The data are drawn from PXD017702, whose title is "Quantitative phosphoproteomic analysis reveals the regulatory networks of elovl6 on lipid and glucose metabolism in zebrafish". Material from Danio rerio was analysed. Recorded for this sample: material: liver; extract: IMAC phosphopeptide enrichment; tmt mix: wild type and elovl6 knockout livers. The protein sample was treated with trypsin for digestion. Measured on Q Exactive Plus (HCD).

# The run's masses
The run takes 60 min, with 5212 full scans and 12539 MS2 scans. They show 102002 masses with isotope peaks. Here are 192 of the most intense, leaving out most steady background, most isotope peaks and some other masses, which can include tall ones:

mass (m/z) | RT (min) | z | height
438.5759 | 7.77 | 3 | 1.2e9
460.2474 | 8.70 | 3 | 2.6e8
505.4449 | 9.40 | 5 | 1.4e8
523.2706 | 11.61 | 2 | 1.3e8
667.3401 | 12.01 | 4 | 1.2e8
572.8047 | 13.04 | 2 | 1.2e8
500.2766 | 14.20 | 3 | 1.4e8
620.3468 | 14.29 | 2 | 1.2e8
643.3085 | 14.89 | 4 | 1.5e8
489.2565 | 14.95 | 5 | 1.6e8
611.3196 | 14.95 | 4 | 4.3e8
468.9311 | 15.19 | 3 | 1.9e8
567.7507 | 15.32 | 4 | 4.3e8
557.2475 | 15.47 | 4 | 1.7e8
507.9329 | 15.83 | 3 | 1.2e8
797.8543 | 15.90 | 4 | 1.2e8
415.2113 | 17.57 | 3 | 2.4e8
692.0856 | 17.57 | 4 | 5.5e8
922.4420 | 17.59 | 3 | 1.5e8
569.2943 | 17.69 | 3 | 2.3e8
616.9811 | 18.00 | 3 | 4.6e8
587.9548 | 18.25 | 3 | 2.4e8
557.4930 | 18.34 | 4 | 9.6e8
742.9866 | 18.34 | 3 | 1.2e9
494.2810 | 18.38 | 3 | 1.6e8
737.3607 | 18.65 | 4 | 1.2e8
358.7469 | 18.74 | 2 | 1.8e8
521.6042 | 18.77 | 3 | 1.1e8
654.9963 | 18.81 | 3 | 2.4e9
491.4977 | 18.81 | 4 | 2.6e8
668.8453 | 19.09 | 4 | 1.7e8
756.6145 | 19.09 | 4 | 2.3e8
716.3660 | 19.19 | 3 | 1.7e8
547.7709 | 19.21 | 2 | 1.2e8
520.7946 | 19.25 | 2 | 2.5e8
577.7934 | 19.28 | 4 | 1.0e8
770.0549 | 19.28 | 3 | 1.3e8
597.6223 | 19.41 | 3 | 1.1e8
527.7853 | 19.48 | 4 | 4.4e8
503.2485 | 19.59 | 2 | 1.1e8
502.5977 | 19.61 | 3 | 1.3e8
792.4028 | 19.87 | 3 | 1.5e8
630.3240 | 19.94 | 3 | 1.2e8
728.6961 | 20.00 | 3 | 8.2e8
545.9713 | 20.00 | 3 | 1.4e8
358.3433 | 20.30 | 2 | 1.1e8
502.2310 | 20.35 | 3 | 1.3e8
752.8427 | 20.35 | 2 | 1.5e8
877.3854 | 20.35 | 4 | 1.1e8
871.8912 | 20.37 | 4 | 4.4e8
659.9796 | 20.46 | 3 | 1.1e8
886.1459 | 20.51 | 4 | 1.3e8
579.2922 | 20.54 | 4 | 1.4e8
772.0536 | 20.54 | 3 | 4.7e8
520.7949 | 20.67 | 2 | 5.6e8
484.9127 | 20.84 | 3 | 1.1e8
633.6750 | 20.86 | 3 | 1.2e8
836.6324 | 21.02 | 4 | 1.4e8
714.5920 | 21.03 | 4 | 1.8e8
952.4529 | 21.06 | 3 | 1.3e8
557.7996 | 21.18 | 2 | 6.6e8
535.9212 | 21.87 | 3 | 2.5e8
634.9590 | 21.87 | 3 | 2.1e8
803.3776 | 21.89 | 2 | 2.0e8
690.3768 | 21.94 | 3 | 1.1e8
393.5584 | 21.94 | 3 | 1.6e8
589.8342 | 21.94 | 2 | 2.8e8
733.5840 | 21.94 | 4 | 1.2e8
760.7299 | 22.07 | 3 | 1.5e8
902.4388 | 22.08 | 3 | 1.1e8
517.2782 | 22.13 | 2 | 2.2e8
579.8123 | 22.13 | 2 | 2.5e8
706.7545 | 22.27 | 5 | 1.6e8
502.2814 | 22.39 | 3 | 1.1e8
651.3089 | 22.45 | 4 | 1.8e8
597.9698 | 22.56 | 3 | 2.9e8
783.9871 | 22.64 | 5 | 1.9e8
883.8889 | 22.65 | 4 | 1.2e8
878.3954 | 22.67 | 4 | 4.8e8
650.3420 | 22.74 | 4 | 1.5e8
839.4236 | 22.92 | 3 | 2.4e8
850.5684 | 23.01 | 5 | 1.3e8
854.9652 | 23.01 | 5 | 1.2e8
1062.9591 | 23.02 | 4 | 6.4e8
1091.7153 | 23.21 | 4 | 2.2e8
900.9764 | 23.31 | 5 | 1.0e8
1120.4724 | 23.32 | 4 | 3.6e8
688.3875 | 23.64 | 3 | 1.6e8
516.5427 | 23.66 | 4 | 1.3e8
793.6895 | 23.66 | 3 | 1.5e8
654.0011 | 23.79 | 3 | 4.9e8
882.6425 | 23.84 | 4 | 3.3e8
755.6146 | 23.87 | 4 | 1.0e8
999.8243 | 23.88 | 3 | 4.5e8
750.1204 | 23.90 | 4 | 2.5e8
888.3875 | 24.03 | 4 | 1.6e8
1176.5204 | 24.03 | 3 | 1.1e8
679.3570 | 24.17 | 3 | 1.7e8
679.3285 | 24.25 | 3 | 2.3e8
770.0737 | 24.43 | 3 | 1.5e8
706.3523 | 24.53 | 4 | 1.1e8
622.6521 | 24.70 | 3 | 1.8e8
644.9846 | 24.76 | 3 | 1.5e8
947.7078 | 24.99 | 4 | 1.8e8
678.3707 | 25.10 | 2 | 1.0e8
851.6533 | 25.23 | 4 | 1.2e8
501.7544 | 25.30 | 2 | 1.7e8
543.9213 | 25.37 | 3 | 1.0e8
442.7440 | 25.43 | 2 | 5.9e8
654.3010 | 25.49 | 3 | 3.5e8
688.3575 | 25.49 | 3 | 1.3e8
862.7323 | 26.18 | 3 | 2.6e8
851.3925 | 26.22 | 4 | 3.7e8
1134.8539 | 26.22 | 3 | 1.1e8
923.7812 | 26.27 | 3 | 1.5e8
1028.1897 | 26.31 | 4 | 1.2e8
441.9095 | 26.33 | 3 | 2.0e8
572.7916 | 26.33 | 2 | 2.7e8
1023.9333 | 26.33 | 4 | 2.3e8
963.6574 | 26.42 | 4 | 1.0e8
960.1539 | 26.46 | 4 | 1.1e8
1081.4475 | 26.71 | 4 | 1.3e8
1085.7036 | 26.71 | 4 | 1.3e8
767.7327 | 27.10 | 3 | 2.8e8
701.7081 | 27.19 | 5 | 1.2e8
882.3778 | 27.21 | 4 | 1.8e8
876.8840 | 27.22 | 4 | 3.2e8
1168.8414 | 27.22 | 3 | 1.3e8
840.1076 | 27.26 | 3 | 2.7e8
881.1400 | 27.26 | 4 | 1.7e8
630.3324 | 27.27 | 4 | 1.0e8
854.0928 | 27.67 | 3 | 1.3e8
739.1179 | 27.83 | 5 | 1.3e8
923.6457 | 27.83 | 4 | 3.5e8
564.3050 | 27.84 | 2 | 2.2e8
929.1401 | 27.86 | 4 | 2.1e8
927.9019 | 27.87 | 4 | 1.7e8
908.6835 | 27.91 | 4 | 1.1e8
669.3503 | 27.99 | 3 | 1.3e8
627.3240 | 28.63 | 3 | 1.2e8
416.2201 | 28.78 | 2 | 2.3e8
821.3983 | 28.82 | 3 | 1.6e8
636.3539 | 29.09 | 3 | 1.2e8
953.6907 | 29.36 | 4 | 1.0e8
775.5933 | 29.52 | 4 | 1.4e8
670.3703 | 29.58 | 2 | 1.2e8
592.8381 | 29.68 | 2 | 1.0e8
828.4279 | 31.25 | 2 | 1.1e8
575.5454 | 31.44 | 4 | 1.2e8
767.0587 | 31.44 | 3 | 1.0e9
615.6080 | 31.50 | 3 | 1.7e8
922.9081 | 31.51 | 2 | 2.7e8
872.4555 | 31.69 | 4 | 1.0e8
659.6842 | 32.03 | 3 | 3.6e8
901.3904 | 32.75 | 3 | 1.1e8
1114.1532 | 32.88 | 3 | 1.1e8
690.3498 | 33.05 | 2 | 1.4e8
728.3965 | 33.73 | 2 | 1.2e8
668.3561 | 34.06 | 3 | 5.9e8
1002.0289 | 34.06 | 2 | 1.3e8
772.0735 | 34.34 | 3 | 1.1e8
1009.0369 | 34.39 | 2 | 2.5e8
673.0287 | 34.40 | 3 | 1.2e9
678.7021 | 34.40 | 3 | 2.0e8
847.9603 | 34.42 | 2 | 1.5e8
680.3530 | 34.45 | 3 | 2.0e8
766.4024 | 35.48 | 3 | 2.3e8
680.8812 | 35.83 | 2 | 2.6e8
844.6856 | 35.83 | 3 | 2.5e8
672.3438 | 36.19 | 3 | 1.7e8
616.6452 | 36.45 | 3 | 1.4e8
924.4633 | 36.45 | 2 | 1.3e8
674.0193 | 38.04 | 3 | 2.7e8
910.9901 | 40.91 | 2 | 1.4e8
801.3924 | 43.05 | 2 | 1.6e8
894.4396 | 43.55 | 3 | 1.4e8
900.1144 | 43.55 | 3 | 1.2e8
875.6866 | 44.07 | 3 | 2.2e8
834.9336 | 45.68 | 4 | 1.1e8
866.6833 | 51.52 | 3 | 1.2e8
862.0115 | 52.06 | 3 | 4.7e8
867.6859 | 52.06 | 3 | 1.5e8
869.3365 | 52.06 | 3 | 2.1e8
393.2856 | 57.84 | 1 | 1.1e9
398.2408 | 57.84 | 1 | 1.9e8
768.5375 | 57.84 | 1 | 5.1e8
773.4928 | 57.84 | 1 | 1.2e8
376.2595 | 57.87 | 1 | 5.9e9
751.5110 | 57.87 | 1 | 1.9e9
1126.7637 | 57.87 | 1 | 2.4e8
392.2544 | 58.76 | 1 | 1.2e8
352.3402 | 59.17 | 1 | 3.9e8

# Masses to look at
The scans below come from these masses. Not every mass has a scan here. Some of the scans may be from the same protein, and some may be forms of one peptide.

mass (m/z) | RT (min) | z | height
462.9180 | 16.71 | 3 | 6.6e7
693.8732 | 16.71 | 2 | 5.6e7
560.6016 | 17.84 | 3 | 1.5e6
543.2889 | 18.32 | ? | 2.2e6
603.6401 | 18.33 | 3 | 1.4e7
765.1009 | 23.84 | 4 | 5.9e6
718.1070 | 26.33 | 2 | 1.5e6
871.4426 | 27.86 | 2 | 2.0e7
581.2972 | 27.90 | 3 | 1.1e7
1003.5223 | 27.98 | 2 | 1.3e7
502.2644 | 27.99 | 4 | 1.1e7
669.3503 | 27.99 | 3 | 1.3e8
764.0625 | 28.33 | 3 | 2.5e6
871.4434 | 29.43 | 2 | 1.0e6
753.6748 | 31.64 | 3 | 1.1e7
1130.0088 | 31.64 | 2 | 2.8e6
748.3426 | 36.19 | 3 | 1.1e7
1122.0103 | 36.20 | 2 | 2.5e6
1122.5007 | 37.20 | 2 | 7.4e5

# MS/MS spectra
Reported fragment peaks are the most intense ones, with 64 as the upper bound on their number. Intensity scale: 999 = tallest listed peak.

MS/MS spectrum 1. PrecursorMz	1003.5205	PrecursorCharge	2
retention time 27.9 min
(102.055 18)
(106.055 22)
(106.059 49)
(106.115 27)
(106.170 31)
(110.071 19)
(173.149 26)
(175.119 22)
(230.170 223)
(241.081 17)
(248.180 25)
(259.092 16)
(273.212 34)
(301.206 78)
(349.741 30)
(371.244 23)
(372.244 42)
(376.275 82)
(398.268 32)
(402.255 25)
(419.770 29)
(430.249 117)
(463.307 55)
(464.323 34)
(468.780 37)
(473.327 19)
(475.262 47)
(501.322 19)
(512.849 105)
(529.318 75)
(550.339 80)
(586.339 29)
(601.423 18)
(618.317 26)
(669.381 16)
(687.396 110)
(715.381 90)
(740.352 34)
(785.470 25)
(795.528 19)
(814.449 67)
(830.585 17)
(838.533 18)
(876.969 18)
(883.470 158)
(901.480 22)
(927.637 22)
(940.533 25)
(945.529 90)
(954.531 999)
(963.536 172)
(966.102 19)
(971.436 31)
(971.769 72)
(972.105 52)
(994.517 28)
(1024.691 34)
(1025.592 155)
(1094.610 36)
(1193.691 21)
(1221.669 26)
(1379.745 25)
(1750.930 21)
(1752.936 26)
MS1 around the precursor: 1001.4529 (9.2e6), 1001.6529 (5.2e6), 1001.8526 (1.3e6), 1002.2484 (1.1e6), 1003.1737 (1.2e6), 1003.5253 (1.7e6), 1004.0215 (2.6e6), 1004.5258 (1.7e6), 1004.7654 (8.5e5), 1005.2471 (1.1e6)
Assigned peaks: y1 +K[TMT6plex] (376.275) | y2 +S (463.307) | y3 +S (550.339) | y4 +H (687.396) | y7 +PLQ (1025.592) | b1 +[TMT6plex]-A (301.206) | b2 +E (430.249) | b3 +V (529.318) | b4 +G (586.339) | b5 +E (715.381) | b6 +V (814.449) | y4-H2O (669.381) | y8-H3PO4 (1094.610) | y9-H3PO4 (1193.691) | y11-H3PO4 (1379.745) | b7-H3PO4 (883.470) | b10-H3PO4 (1221.669) | a1 (273.212) | a2 (402.255) | a3 (501.322) | prec-H3PO4 2+ (954.531) | prec-H2O 2+ (994.517) | Imm-E (102.055) | Imm-H (110.071) | tag ion (230.170)
Possible peptides:
1) [TMT6plex]-AEVGEVS[Phospho]PLQHSSK[TMT6plex], near certain, 99%

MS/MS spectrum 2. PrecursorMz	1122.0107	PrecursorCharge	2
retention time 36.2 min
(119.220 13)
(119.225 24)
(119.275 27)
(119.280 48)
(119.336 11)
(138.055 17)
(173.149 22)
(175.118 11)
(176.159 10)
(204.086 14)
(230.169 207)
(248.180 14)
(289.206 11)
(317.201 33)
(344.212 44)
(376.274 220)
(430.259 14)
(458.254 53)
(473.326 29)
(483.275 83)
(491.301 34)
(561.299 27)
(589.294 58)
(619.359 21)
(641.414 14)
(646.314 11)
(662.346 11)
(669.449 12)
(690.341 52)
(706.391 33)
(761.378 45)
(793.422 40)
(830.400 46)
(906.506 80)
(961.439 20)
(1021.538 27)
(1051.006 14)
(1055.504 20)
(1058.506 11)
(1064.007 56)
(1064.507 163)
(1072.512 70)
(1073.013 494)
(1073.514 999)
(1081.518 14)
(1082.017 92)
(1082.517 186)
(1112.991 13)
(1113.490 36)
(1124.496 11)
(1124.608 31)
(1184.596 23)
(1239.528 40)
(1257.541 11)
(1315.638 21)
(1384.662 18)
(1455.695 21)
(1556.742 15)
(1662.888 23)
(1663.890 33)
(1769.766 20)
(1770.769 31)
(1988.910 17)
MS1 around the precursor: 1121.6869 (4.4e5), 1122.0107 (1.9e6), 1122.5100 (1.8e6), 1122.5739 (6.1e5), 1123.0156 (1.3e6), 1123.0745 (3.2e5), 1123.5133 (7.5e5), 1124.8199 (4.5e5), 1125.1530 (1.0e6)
Assigned peaks: y1 +K[TMT6plex] (376.274) | y2 +D (491.301) | y3 +Q (619.359) | y4 +S (706.391) | y5 +S (793.422) | y6 +L (906.506) | y7 +D (1021.538) | y8 +Y (1184.596) | y9 +M (1315.638) | b1 +[TMT6plex]-N (344.212) | b2 +N (458.254) | b3 +M (589.294) | b4 +T (690.341) | b5 +A (761.378) | y10-H3PO4 (1384.662) | y11-H3PO4 (1455.695) | y12-H3PO4 (1556.742) | b6-H3PO4 (830.400) | b7-H3PO4 (961.439) | b8-H3PO4 (1124.496) | b9-H3PO4 (1239.528) | b14-H3PO4 (1769.766) | a2 (430.259) | a3 (561.299) | a4 (662.346) | prec-H3PO4 2+ (1073.013) | prec-H2O 2+ (1112.991) | prec-NH3 2+ (1113.490) | tag ion (230.169) | prec-H3PO4 2+ 13C (1073.514) | b14-H3PO4 13C (1770.769)
Possible peptides:
1) [TMT6plex]-NNMTAS[Phospho]MYDLSSQDK[TMT6plex], near certain, 99%

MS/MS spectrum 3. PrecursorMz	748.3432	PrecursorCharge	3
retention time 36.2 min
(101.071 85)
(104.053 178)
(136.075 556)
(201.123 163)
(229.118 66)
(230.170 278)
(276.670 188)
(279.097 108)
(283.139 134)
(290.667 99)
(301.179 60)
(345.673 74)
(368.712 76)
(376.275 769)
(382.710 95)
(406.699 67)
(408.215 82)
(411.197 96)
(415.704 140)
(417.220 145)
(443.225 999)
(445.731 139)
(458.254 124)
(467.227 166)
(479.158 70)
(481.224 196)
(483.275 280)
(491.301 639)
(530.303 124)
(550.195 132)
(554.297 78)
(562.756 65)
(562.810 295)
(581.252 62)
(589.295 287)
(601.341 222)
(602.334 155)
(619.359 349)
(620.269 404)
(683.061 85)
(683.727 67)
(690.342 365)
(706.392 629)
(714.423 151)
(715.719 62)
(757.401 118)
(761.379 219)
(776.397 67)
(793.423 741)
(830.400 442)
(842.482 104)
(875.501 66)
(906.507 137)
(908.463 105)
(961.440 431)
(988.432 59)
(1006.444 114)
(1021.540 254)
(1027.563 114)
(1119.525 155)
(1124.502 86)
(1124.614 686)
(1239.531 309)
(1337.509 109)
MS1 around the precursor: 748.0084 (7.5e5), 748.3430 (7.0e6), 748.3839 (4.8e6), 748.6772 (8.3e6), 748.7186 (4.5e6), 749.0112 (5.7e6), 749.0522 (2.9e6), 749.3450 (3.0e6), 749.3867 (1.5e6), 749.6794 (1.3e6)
Same neutral mass as scan 2, in a different charge state and at about the same time. The peaks in common include that scan's b5, y1, y2, y3, y4, y5, y6 and y7.
Assigned peaks: y1 +K[TMT6plex] (376.275) | y2 +D (491.301) | y3 +Q (619.359) | y4 +S (706.392) | y5 +S (793.423) | y6 +L (906.507) | y7 +D (1021.540) | b2 +[TMT6plex]-NN (458.254) | b3 +M (589.295) | b4 +T (690.342) | b5 +A (761.379) | b9 (1337.509) | y3-NH3 (602.334) | y3-H2O 2+ (301.179) | y5-NH3 (776.397) | b6-H3PO4 (830.400) | b7-H3PO4 (961.440) | b8-H3PO4 (1124.502) | b9-H3PO4 (1239.531) | int(LS) (201.123) | int(DL) (229.118) | int(YD) (279.097) | Imm-Q (101.071) | Imm-M (104.053) | Imm-Y (136.075) | tag ion (230.170)
Possible peptides:
1) [TMT6plex]-NNMTAS[Phospho]MYDLSSQDK[TMT6plex], near certain, 99%

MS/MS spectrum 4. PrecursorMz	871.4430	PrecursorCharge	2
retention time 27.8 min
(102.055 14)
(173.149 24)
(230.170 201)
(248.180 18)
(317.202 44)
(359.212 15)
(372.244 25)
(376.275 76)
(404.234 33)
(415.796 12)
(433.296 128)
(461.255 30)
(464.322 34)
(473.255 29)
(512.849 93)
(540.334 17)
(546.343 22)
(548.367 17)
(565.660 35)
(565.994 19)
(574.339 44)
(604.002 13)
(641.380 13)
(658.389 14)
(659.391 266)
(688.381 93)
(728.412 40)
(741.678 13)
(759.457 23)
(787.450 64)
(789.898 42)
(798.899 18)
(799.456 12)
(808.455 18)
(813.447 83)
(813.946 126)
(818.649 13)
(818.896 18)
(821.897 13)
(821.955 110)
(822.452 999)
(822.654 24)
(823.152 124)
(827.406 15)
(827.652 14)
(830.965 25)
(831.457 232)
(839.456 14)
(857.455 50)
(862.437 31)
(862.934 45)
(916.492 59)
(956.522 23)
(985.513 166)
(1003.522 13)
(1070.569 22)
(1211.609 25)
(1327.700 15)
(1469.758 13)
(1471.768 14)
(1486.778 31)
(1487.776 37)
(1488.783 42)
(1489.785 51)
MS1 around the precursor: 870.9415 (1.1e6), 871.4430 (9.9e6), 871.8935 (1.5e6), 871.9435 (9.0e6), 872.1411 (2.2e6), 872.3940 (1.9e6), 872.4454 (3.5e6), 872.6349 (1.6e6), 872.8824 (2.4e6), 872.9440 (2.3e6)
Assigned peaks: y1 +K[TMT6plex] (376.275) | y2 +G (433.296) | y4 +PE (659.391) | b1 +[TMT6plex]-S (317.202) | b2 +S (404.234) | b3 +G (461.255) | b4 +L (574.339) | b5 +N (688.381) | b6 +V (787.450) | b7 +E (916.492) | y4-H2O (641.380) | y5-H3PO4 (728.412) | y6-H3PO4 (857.455) | y7-H3PO4 (956.522) | y8-H3PO4 (1070.569) | y11-H3PO4 (1327.700) | b8-H3PO4 (985.513) | b10-H3PO4 (1211.609) | a4 (546.343) | a6 (759.457) | prec-H3PO4 2+ (822.452) | prec-H2O 2+ (862.437) | prec-NH3 2+ (862.934) | Imm-E (102.055) | tag ion (230.170)
Possible peptides:
1) [TMT6plex]-SSGLNVES[Phospho]PEGK[TMT6plex], near certain, 99%

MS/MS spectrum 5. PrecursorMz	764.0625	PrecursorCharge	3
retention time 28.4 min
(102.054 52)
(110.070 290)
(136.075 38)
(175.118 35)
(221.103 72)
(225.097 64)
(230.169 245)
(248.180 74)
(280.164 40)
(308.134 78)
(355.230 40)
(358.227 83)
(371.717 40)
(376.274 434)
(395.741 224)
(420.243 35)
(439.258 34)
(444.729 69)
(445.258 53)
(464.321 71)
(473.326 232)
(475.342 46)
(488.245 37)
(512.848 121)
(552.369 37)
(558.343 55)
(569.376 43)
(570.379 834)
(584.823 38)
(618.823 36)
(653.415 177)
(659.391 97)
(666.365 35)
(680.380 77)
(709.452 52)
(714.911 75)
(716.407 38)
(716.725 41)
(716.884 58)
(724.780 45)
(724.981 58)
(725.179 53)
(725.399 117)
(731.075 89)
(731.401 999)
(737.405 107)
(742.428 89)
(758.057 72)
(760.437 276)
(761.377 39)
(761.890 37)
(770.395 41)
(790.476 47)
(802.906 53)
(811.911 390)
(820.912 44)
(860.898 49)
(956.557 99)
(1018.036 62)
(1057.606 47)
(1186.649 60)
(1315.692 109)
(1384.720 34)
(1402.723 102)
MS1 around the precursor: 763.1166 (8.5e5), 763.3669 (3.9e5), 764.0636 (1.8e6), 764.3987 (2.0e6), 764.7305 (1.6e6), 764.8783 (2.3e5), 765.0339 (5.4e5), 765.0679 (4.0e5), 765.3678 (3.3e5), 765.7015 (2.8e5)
Assigned peaks: y1 +K[TMT6plex] (376.274) | y2 +P (473.326) | y3 +P (570.379) | y5 2+ +HT[Phospho] (444.729) | y6 2+ +S (488.245) | b1 +[TMT6plex]-Q (358.227) | b2 +S (445.258) | b3 +L (558.343) | b4 +T (659.391) | b5 +T (760.437) | b7 +PV (956.557) | b8 +T (1057.606) | b9 +E (1186.649) | b10 +E (1315.692) | b11 +S (1402.723) | b12 2+ +H (770.395) | b13 2+ +T[Phospho] (860.898) | y3-H2O (552.369) | y4-H3PO4 (653.415) | y5-H3PO4 (790.476) | y5-H3PO4 2+ (395.741) | y6-H3PO4 2+ (439.258) | y9-H3PO4 2+ (618.823) | y11-H3PO4 2+ (716.884) | b5-H2O (742.428) | b11-H2O (1384.720) | b13-H3PO4 2+ (811.911) | prec-H3PO4 3+ (731.401) | prec-H2O 3+ (758.057) | int(SH) (225.097) | Imm-E (102.054) | Imm-H (110.070) | tag ion (230.169)
Possible peptides:
1) [TMT6plex]-QSLTTPVTEESHT[Phospho]PPK[TMT6plex], near certain, 99%

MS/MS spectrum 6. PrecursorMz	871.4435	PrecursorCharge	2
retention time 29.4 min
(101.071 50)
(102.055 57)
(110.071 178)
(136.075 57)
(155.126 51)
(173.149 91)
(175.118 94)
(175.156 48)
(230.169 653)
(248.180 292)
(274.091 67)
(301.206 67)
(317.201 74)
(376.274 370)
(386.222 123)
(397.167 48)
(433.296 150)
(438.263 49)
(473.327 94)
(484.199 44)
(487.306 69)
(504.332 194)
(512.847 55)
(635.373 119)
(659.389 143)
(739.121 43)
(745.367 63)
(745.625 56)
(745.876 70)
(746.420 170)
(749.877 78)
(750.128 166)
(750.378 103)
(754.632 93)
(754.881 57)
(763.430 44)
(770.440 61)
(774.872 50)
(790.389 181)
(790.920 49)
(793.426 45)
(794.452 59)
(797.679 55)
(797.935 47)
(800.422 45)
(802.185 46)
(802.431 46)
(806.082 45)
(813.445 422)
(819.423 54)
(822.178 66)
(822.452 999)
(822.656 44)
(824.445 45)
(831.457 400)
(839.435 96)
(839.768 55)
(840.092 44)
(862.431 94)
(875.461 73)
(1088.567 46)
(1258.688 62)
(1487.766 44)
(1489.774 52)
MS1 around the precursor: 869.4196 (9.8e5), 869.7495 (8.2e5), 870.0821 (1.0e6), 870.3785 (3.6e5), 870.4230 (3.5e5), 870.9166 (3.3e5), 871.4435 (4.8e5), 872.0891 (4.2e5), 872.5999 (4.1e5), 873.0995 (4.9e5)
The same precursor as scan 4, but 2 min later. A modification may sit on another residue here, which would move the fragments between the two sites. Recurring here: scan 4's b1, y1, y2 and y4.
Assigned peaks: y1 +K[TMT6plex] (376.274) | y2 +G (433.296) | y4 +PE (659.389) | y5 +S (746.420) | y6 +E (875.461) | y8 +NV (1088.567) | y10 +GL (1258.688) | b1 +[TMT6plex]-S (317.201) | b2 +S[Phospho] (484.199) | b2-H3PO4 (386.222) | prec-H3PO4 2+ (822.452) | prec-H2O 2+ (862.431) | Imm-E (102.055) | tag ion (230.169)
Possible peptides:
1) [TMT6plex]-SS[Phospho]GLNVESPEGK[TMT6plex], likely, 70%
2) [TMT6plex]-S[Phospho]SGLNVESPEGK[TMT6plex], long shot, 30%
Localization is not certain.

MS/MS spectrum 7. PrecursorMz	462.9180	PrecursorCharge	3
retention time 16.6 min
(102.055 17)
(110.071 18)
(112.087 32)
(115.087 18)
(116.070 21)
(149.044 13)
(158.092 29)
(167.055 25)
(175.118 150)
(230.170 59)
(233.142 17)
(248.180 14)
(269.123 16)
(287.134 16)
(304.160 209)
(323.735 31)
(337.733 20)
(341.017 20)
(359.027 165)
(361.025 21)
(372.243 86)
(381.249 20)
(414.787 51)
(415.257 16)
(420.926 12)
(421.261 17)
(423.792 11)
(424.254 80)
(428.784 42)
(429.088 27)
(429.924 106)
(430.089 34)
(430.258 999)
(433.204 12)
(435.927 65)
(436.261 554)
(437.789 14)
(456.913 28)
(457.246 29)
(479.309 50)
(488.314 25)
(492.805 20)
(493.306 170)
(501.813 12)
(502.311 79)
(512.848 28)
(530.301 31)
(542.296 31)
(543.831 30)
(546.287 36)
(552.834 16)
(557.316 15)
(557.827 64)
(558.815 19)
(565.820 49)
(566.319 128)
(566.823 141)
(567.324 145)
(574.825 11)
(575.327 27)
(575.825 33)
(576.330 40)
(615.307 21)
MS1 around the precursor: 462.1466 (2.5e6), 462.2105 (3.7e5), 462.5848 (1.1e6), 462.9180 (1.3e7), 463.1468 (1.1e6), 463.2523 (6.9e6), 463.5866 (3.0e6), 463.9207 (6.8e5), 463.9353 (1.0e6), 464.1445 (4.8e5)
Assigned peaks: y1 +R (175.118) | y2 +E (304.160) | y3 +E (433.204) | y4 +I (546.287) | b2 2+ +[TMT6plex]-SK[TMT6plex] (337.733) | b5 2+ +S[Phospho]IE (542.296) | y1-NH3 (158.092) | y2-NH3 (287.134) | y5-H3PO4 (615.307) | b3-H3PO4 2+ (372.243) | b4-H3PO4 2+ (428.784) | b5-H3PO4 2+ (493.306) | b6-H3PO4 2+ (557.827) | prec-H3PO4 3+ (430.258) | prec-H2O 3+ (456.913) | prec-NH3 3+ (457.246) | Imm-E (102.055) | Imm-R-NH3 (112.087) | tag ion (230.170)
Possible peptides:
1) [TMT6plex]-SK[TMT6plex]S[Phospho]IEER, toss-up, 45%
2) [TMT6plex]-SK[TMT6plex]S[Phospho]LEER, toss-up, 45%
The sequence fits with Ile and with Leu.

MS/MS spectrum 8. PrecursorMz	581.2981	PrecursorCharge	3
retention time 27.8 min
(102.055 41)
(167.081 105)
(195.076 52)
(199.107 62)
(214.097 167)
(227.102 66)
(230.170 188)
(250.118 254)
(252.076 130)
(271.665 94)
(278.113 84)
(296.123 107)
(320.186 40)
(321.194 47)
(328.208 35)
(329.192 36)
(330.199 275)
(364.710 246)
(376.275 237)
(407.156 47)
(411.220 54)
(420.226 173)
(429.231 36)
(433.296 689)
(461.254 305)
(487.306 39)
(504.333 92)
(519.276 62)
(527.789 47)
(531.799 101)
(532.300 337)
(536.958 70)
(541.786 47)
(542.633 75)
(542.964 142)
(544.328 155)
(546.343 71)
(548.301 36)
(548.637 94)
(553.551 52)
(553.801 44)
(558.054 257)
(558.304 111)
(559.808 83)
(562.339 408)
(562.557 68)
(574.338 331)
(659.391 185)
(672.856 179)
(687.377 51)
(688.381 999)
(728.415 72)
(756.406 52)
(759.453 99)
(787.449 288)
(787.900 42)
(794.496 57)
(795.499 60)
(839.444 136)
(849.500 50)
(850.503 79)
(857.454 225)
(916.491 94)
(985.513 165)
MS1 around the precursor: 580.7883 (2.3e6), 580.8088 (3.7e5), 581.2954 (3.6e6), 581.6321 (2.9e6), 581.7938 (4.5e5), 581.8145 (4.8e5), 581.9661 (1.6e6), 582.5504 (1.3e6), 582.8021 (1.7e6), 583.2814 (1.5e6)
Same neutral mass as scan 4, at another charge and at about the same time. Recurring here: that scan's b3, b4, b5, b6, b7, y1, y2 and y4.
Assigned peaks: y1 +K[TMT6plex] (376.275) | y2 +G (433.296) | y3 +E (562.339) | y4 +P (659.391) | y4 2+ (330.199) | b3 +[TMT6plex]-SSG (461.254) | b4 +L (574.338) | b5 +N (688.381) | b6 +V (787.449) | b7 +E (916.491) | y3-H2O (544.328) | y4-H2O 2+ (321.194) | y5-H3PO4 (728.415) | y5-H3PO4 2+ (364.710) | y6-H3PO4 (857.454) | y6-H3PO4 2+ (429.231) | b8-H3PO4 (985.513) | a4 (546.343) | a6 (759.453) | prec-H3PO4 3+ (548.637) | int(PE-CO) (199.107) | int(PE) (227.102) | Imm-E (102.055) | tag ion (230.170)
Possible peptides:
1) [TMT6plex]-SSGLNVES[Phospho]PEGK[TMT6plex], near certain, 99%

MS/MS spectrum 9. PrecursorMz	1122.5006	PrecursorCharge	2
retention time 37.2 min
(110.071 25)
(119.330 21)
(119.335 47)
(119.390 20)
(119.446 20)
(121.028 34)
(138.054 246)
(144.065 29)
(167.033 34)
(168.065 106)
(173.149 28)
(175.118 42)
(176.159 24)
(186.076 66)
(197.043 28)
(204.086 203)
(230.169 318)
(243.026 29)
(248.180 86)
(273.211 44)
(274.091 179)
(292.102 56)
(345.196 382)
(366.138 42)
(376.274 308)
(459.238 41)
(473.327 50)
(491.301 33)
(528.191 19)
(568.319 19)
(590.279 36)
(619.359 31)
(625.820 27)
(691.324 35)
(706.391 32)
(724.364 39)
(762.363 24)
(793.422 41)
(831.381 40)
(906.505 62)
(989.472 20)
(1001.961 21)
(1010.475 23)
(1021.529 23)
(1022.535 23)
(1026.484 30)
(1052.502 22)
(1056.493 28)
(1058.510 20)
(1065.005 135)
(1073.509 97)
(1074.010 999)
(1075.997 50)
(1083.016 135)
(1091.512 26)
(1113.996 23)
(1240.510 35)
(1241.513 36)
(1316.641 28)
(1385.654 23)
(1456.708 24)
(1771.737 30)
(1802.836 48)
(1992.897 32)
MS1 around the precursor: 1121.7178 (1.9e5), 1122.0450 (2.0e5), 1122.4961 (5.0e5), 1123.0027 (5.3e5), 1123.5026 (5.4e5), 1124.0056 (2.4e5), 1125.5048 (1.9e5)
Compared with scan 3, the neutral mass is about 0.98 Da heavier. Shared peaks include scan 3's y1, y2, y3, y4, y5, y6 and y7. Moved by the same mass: scan 3's b2 to 459.238, b3 to 590.279.
Assigned peaks: y1 +K[TMT6plex] (376.274) | y2 +D (491.301) | y3 +Q (619.359) | y4 +S (706.391) | y5 +S (793.422) | y6 +L (906.505) | y7 +D (1021.529) | b1 +[TMT6plex]-N[Deamidated] (345.196) | b2 +N (459.238) | b3 +M (590.279) | b6-H3PO4 (831.381) | b9-H3PO4 (1240.510) | prec-H3PO4 2+ (1073.509) | tag ion (230.169) | y7 13C (1022.535) | b9-H3PO4 13C (1241.513)
Possible peptides:
1) [TMT6plex]-N[Deamidated]NMT[Phospho]ASMYDLSSQDK[TMT6plex], very likely, 85%

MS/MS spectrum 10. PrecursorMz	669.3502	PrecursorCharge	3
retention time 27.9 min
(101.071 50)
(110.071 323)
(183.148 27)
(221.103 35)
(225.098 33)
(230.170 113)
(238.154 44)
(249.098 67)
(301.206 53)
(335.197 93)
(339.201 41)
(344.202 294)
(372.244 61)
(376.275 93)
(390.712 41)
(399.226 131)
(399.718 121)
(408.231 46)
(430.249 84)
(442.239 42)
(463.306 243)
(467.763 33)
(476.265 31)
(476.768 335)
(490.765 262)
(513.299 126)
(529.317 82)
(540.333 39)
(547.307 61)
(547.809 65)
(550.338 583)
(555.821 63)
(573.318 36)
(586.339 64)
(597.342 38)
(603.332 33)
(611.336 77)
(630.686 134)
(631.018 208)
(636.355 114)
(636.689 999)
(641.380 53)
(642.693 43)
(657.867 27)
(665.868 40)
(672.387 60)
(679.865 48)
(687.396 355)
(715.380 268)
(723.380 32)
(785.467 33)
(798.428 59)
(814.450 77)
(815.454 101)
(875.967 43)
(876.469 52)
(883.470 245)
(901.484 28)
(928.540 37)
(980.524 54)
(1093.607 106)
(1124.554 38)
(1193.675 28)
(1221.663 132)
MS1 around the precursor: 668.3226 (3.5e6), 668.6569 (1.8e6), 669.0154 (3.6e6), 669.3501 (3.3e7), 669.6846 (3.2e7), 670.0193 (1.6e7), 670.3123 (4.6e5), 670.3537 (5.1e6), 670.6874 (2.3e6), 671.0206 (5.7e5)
Same neutral mass as scan 1, at another charge and at about the same time. The peaks in common include scan 1's b3, b4, b5, b6, y1, y2, y3 and y4.
Assigned peaks: y1 +K[TMT6plex] (376.275) | y2 +S (463.306) | y3 +S (550.338) | y4 +H (687.396) | y4 2+ (344.202) | y5 +Q (815.454) | y5 2+ (408.231) | y6 +L (928.540) | y7 2+ +P (513.299) | b1 +[TMT6plex]-A (301.206) | b2 +E (430.249) | b3 +V (529.317) | b4 +G (586.339) | b5 +E (715.380) | b6 +V (814.450) | y4-H2O 2+ (335.197) | y5-NH3 (798.428) | y5-H2O 2+ (399.226) | y5-NH3 2+ (399.718) | y8-H3PO4 2+ (547.809) | y9-H3PO4 (1193.675) | y9-H3PO4 2+ (597.342) | b7-H3PO4 (883.470) | b8-H3PO4 (980.524) | b9-H3PO4 (1093.607) | b10-H3PO4 (1221.663) | b11-H3PO4 2+ (679.865) | b12-H3PO4 2+ (723.380) | prec-H3PO4 3+ (636.689) | int(HS) (225.098) | int(PLQ) (339.201) | Imm-Q (101.071) | Imm-H (110.071) | tag ion (230.170)
Possible peptides:
1) [TMT6plex]-AEVGEVS[Phospho]PLQHSSK[TMT6plex], near certain, 99%

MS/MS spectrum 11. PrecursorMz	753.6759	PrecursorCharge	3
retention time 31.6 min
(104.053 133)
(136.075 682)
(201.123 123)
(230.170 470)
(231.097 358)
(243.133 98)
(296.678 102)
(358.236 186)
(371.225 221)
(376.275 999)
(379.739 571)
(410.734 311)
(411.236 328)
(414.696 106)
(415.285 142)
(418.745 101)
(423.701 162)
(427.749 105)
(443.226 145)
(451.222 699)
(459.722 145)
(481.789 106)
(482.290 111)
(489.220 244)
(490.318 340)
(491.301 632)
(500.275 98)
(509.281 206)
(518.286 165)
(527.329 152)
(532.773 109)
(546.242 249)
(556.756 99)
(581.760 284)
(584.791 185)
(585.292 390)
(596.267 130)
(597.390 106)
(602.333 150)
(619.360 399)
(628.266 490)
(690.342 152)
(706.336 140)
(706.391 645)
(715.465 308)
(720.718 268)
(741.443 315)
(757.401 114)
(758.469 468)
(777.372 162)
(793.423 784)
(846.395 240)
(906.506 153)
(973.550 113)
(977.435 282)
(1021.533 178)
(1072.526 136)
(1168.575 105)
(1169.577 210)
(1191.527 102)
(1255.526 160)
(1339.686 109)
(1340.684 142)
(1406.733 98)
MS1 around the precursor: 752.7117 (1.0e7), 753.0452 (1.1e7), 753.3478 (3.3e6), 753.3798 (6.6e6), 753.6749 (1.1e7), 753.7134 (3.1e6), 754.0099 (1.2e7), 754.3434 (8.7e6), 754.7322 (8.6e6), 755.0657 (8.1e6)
Against scan 3, this peptide measures about 16.00 Da heavier. Shared peaks include that scan's y1, y2, y3, y4, y5, y6 and y7. Shifted by that mass: that scan's b4 to 706.336, b5 to 777.372.
Assigned peaks: y1 +K[TMT6plex] (376.275) | y2 +D (491.301) | y3 +Q (619.360) | y4 +S (706.391) | y5 +S (793.423) | y6 +L (906.506) | y7 +D (1021.533) | b4 (706.336) | b5 +A (777.372) | y3-NH3 (602.333) | b6-H3PO4 (846.395) | b7-H3PO4 (977.435) | b9-H3PO4 (1255.526) | Imm-M (104.053) | Imm-Y (136.075) | tag ion (230.170)
Possible peptides:
1) [TMT6plex]-NNM[Oxidation]TAS[Phospho]MYDLSSQDK[TMT6plex], near certain, 99%

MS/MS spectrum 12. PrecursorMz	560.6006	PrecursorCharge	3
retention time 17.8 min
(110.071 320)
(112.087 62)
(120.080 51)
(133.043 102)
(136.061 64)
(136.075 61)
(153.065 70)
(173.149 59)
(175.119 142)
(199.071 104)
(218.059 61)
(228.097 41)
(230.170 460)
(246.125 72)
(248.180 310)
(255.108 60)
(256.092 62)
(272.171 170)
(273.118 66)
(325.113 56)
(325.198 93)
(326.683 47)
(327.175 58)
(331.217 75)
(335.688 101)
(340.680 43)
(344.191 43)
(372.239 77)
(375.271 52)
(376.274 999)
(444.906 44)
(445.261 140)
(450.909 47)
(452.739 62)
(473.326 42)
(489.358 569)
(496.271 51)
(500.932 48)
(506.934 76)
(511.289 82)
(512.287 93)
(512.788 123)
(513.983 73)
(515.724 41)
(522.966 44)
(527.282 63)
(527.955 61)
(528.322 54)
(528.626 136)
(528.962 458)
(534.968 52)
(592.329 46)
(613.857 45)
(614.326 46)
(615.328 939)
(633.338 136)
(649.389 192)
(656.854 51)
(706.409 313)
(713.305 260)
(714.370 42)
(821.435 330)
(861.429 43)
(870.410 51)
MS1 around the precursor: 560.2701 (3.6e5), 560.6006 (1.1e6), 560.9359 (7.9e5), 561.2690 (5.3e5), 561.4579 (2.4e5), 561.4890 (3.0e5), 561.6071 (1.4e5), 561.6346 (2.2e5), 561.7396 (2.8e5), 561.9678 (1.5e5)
Assigned peaks: y1 +K[TMT6plex] (376.274) | y2 +L (489.358) | y3 +C[Carbamidomethyl] (649.389) | y3 2+ (325.198) | y4 +G (706.409) | b1 +[TMT6plex]-T (331.217) | b2 +N (445.261) | y6-NH3 2+ (452.739) | int(TNG-H2O) (255.108) | int(TNG) (273.118) | Imm-C(cam) (133.043) | tag ion (230.170)
Possible peptides:
1) [TMT6plex]-TNS[Phospho]M[Oxidation]TNGC[Carbamidomethyl]LK[TMT6plex], likely, 75%
2) [TMT6plex]-TNSM[Oxidation]T[Phospho]NGC[Carbamidomethyl]LK[TMT6plex], long shot, 20%
Localization is not certain.

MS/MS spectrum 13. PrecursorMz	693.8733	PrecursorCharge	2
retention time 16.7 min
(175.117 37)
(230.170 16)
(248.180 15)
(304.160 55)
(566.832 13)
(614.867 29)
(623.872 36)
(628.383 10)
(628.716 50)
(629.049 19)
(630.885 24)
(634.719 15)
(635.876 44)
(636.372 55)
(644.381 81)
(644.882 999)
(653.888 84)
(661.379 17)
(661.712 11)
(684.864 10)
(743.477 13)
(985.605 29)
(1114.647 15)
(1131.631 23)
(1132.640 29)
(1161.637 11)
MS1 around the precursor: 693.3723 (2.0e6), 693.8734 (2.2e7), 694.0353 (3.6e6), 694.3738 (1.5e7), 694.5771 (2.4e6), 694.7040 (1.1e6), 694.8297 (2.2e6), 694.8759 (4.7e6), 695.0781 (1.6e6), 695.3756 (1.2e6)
Assigned peaks: y1 +R (175.117) | y2 +E (304.160) | b3-H3PO4 (743.477) | b5-H3PO4 (985.605) | b6-H3PO4 (1114.647) | prec-H3PO4 2+ (644.882) | prec-H2O 2+ (684.864) | tag ion (230.170)
Possible peptides:
1) [TMT6plex]-S[Phospho]K[TMT6plex]SIEER, long shot, 35%
2) [TMT6plex]-SK[TMT6plex]S[Phospho]IEER, long shot, 30%
3) [TMT6plex]-SK[TMT6plex]S[Phospho]LEER, long shot, 30%

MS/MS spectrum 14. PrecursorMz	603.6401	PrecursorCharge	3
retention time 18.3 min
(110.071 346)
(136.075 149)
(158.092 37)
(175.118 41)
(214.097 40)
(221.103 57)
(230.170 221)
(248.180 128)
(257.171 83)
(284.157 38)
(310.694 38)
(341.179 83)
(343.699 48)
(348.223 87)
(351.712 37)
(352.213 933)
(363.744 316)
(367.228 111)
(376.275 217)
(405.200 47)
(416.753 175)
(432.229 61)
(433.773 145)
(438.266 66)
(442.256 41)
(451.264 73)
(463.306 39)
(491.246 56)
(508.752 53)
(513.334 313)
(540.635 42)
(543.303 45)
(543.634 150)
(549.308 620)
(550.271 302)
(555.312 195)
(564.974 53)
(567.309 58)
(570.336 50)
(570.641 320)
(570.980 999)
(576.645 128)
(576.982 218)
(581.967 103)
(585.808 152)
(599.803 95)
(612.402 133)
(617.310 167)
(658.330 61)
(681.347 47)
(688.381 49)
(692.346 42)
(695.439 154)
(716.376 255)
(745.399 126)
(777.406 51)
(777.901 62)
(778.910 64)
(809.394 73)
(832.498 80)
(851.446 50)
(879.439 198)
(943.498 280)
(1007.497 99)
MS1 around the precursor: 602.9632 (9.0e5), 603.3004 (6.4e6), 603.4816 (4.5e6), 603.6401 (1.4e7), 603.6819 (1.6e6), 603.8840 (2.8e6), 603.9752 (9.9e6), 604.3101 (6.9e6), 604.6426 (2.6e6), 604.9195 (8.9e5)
Assigned peaks: y1 +K[TMT6plex] (376.275) | y2 +H (513.334) | y2 2+ (257.171) | y3 +V (612.402) | b2 +[TMT6plex]-SD (432.229) | b4 +GQ (617.310) | b5 +V (716.376) | b6 +Y (879.439) | b7 2+ +H (508.752) | y4-H3PO4 (695.439) | y4-H3PO4 2+ (348.223) | y5-H3PO4 (832.498) | y5-H3PO4 2+ (416.753) | b8-H3PO4 2+ (550.271) | b9-H3PO4 2+ (599.803) | a5 (688.381) | a6 (851.446) | prec-H3PO4 3+ (570.980) | Imm-H (110.071) | Imm-Y (136.075) | tag ion (230.170)
Possible peptides:
1) [TMT6plex]-SDGQVYHT[Phospho]VHK[TMT6plex], near certain, 99%

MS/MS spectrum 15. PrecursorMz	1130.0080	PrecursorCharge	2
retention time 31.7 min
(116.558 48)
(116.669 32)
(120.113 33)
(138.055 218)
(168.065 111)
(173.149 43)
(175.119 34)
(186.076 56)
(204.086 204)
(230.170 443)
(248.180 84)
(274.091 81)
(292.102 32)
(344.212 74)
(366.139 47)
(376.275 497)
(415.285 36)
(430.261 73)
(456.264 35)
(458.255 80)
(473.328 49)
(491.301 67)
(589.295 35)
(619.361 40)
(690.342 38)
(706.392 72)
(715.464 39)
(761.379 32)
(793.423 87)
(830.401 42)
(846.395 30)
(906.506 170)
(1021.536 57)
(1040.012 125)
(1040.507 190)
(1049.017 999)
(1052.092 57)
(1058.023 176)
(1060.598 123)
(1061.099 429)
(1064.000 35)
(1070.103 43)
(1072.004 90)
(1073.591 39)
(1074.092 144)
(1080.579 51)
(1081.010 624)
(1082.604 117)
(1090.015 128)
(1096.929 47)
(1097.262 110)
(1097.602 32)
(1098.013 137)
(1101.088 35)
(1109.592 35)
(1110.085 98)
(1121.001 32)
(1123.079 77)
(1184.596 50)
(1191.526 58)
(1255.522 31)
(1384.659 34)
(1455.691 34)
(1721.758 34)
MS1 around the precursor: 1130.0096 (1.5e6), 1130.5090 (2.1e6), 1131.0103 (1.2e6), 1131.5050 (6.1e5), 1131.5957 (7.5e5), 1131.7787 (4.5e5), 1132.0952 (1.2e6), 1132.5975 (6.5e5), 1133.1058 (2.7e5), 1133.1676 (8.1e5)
The same neutral mass as scan 11, in a different charge state and at about the same time. A modification may sit on another residue here, which would move the fragments between the two sites. Recurring here: scan 11's y1, y2, y3, y4, y5, y6 and y7.
Assigned peaks: y1 +K[TMT6plex] (376.275) | y2 +D (491.301) | y3 +Q (619.361) | y4 +S (706.392) | y5 +S (793.423) | y6 +L (906.506) | y7 +D (1021.536) | y8 +Y (1184.596) | b1 +[TMT6plex]-N (344.212) | b2 +N (458.255) | b3 +M (589.295) | b4 +T (690.342) | b5 +A (761.379) | b6-H3PO4 (830.401) | b9-H3PO4 (1255.522) | a2 (430.261) | prec-H3PO4 2+ (1081.010) | prec-H2O 2+ (1121.001) | tag ion (230.170)
Possible peptides:
1) [TMT6plex]-NNMTAS[Phospho]M[Oxidation]YDLSSQDK[TMT6plex], near certain, 98%

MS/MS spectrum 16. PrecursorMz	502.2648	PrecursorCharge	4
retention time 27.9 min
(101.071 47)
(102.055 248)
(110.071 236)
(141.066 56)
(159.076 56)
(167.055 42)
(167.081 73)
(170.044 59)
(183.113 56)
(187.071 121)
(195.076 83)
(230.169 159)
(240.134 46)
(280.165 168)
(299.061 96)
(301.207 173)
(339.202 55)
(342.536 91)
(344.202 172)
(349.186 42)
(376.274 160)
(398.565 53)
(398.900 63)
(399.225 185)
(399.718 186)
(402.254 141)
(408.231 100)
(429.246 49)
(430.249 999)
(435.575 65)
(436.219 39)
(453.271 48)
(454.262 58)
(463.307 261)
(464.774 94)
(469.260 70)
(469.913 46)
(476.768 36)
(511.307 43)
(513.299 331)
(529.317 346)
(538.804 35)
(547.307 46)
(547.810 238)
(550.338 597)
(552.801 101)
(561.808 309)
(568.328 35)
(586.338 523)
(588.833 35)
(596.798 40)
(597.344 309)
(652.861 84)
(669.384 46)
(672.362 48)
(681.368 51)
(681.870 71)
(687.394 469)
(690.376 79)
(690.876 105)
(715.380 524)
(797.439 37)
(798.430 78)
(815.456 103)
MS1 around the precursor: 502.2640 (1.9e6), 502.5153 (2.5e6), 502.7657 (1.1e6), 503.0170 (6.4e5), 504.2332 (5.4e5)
The same neutral mass as scan 10, in a different charge state and at about the same time. Shared peaks include scan 10's y1, y2, y3, y4, y4 2+, y5, y5 2+ and y7 2+.
Assigned peaks: y1 +K[TMT6plex] (376.274) | y2 +S (463.307) | y3 +S (550.338) | y4 +H (687.394) | y4 2+ (344.202) | y5 +Q (815.456) | y5 2+ (408.231) | y6 2+ +L (464.774) | y7 2+ +P (513.299) | y7 3+ (342.536) | y8 2+ +S[Phospho] (596.798) | b1 +[TMT6plex]-A (301.207) | b2 +E (430.249) | b3 +V (529.317) | b4 +G (586.338) | b5 +E (715.380) | y4-H2O (669.384) | y5-H2O (797.439) | y5-NH3 (798.430) | y5-H2O 2+ (399.225) | y5-NH3 2+ (399.718) | y8-H3PO4 2+ (547.810) | y9-H3PO4 2+ (597.344) | y11-H3PO4 2+ (690.376) | b3-H2O (511.307) | b4-H2O (568.328) | a2 (402.254) | int(GE-CO) (159.076) | int(GE) (187.071) | int(PLQ) (339.202) | Imm-Q (101.071) | Imm-E (102.055) | Imm-H (110.071) | tag ion (230.169) | y11-H3PO4 2+ 13C (690.876)
Possible peptides:
1) [TMT6plex]-AEVGEVS[Phospho]PLQHSSK[TMT6plex], near certain, 99%

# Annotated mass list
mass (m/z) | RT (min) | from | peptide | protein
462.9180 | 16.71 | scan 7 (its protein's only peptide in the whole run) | [TMT6plex]-SK[TMT6plex]S[Phospho]IEER (I or L uncertain) | Uncharacterized protein (A0AC58GSL8) (rests on one peptide)
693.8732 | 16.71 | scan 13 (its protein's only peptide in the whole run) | [TMT6plex]-S[Phospho]K[TMT6plex]SIEER (site uncertain) | Uncharacterized protein (A0AC58GSL8) (rests on one peptide)
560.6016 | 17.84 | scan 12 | [TMT6plex]-TNS[Phospho]M[Oxidation]TNGC[Carbamidomethyl]LK[TMT6plex] (site uncertain) | slc20a2
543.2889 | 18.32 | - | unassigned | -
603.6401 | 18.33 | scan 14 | [TMT6plex]-SDGQVYHT[Phospho]VHK[TMT6plex] | slc20a2
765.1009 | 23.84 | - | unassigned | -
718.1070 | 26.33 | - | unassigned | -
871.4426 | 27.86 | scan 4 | [TMT6plex]-SSGLNVES[Phospho]PEGK[TMT6plex] | rab11fip1b
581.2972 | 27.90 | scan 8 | [TMT6plex]-SSGLNVES[Phospho]PEGK[TMT6plex] | rab11fip1b
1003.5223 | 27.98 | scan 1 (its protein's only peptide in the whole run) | [TMT6plex]-AEVGEVS[Phospho]PLQHSSK[TMT6plex] | hnrnpc (rests on one peptide)
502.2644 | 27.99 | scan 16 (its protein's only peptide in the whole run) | [TMT6plex]-AEVGEVS[Phospho]PLQHSSK[TMT6plex] | hnrnpc (rests on one peptide)
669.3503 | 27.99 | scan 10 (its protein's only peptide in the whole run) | [TMT6plex]-AEVGEVS[Phospho]PLQHSSK[TMT6plex] | hnrnpc (rests on one peptide)
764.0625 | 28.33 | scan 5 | [TMT6plex]-QSLTTPVTEESHT[Phospho]PPK[TMT6plex] | rprd2a
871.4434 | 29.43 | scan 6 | [TMT6plex]-SS[Phospho]GLNVESPEGK[TMT6plex] (site uncertain) | rab11fip1b
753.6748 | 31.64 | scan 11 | [TMT6plex]-NNM[Oxidation]TAS[Phospho]MYDLSSQDK[TMT6plex] | rab11fip1b
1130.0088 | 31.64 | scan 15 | [TMT6plex]-NNMTAS[Phospho]M[Oxidation]YDLSSQDK[TMT6plex] | rab11fip1b
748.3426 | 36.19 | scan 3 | [TMT6plex]-NNMTAS[Phospho]MYDLSSQDK[TMT6plex] | rab11fip1b
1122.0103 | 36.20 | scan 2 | [TMT6plex]-NNMTAS[Phospho]MYDLSSQDK[TMT6plex] | rab11fip1b
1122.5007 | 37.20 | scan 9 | [TMT6plex]-N[Deamidated]NMT[Phospho]ASMYDLSSQDK[TMT6plex] | rab11fip1b

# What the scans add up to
- Scans 2, 3, 4, 6, 8, 9, 11 and 15: 2 peptides of Uncharacterized protein rab11fip1b isoform X1 (rab11fip1b, A0A8M2BBC4). These scans cover residues 144-158 and 250-261 of its 1253 residues.
- Scans 12 and 14: 2 peptides of Sodium-dependent phosphate transporter 2 isoform X1 (slc20a2, A0AC58G7F3). These scans cover residues 317-326 and 342-352 of its 662 residues.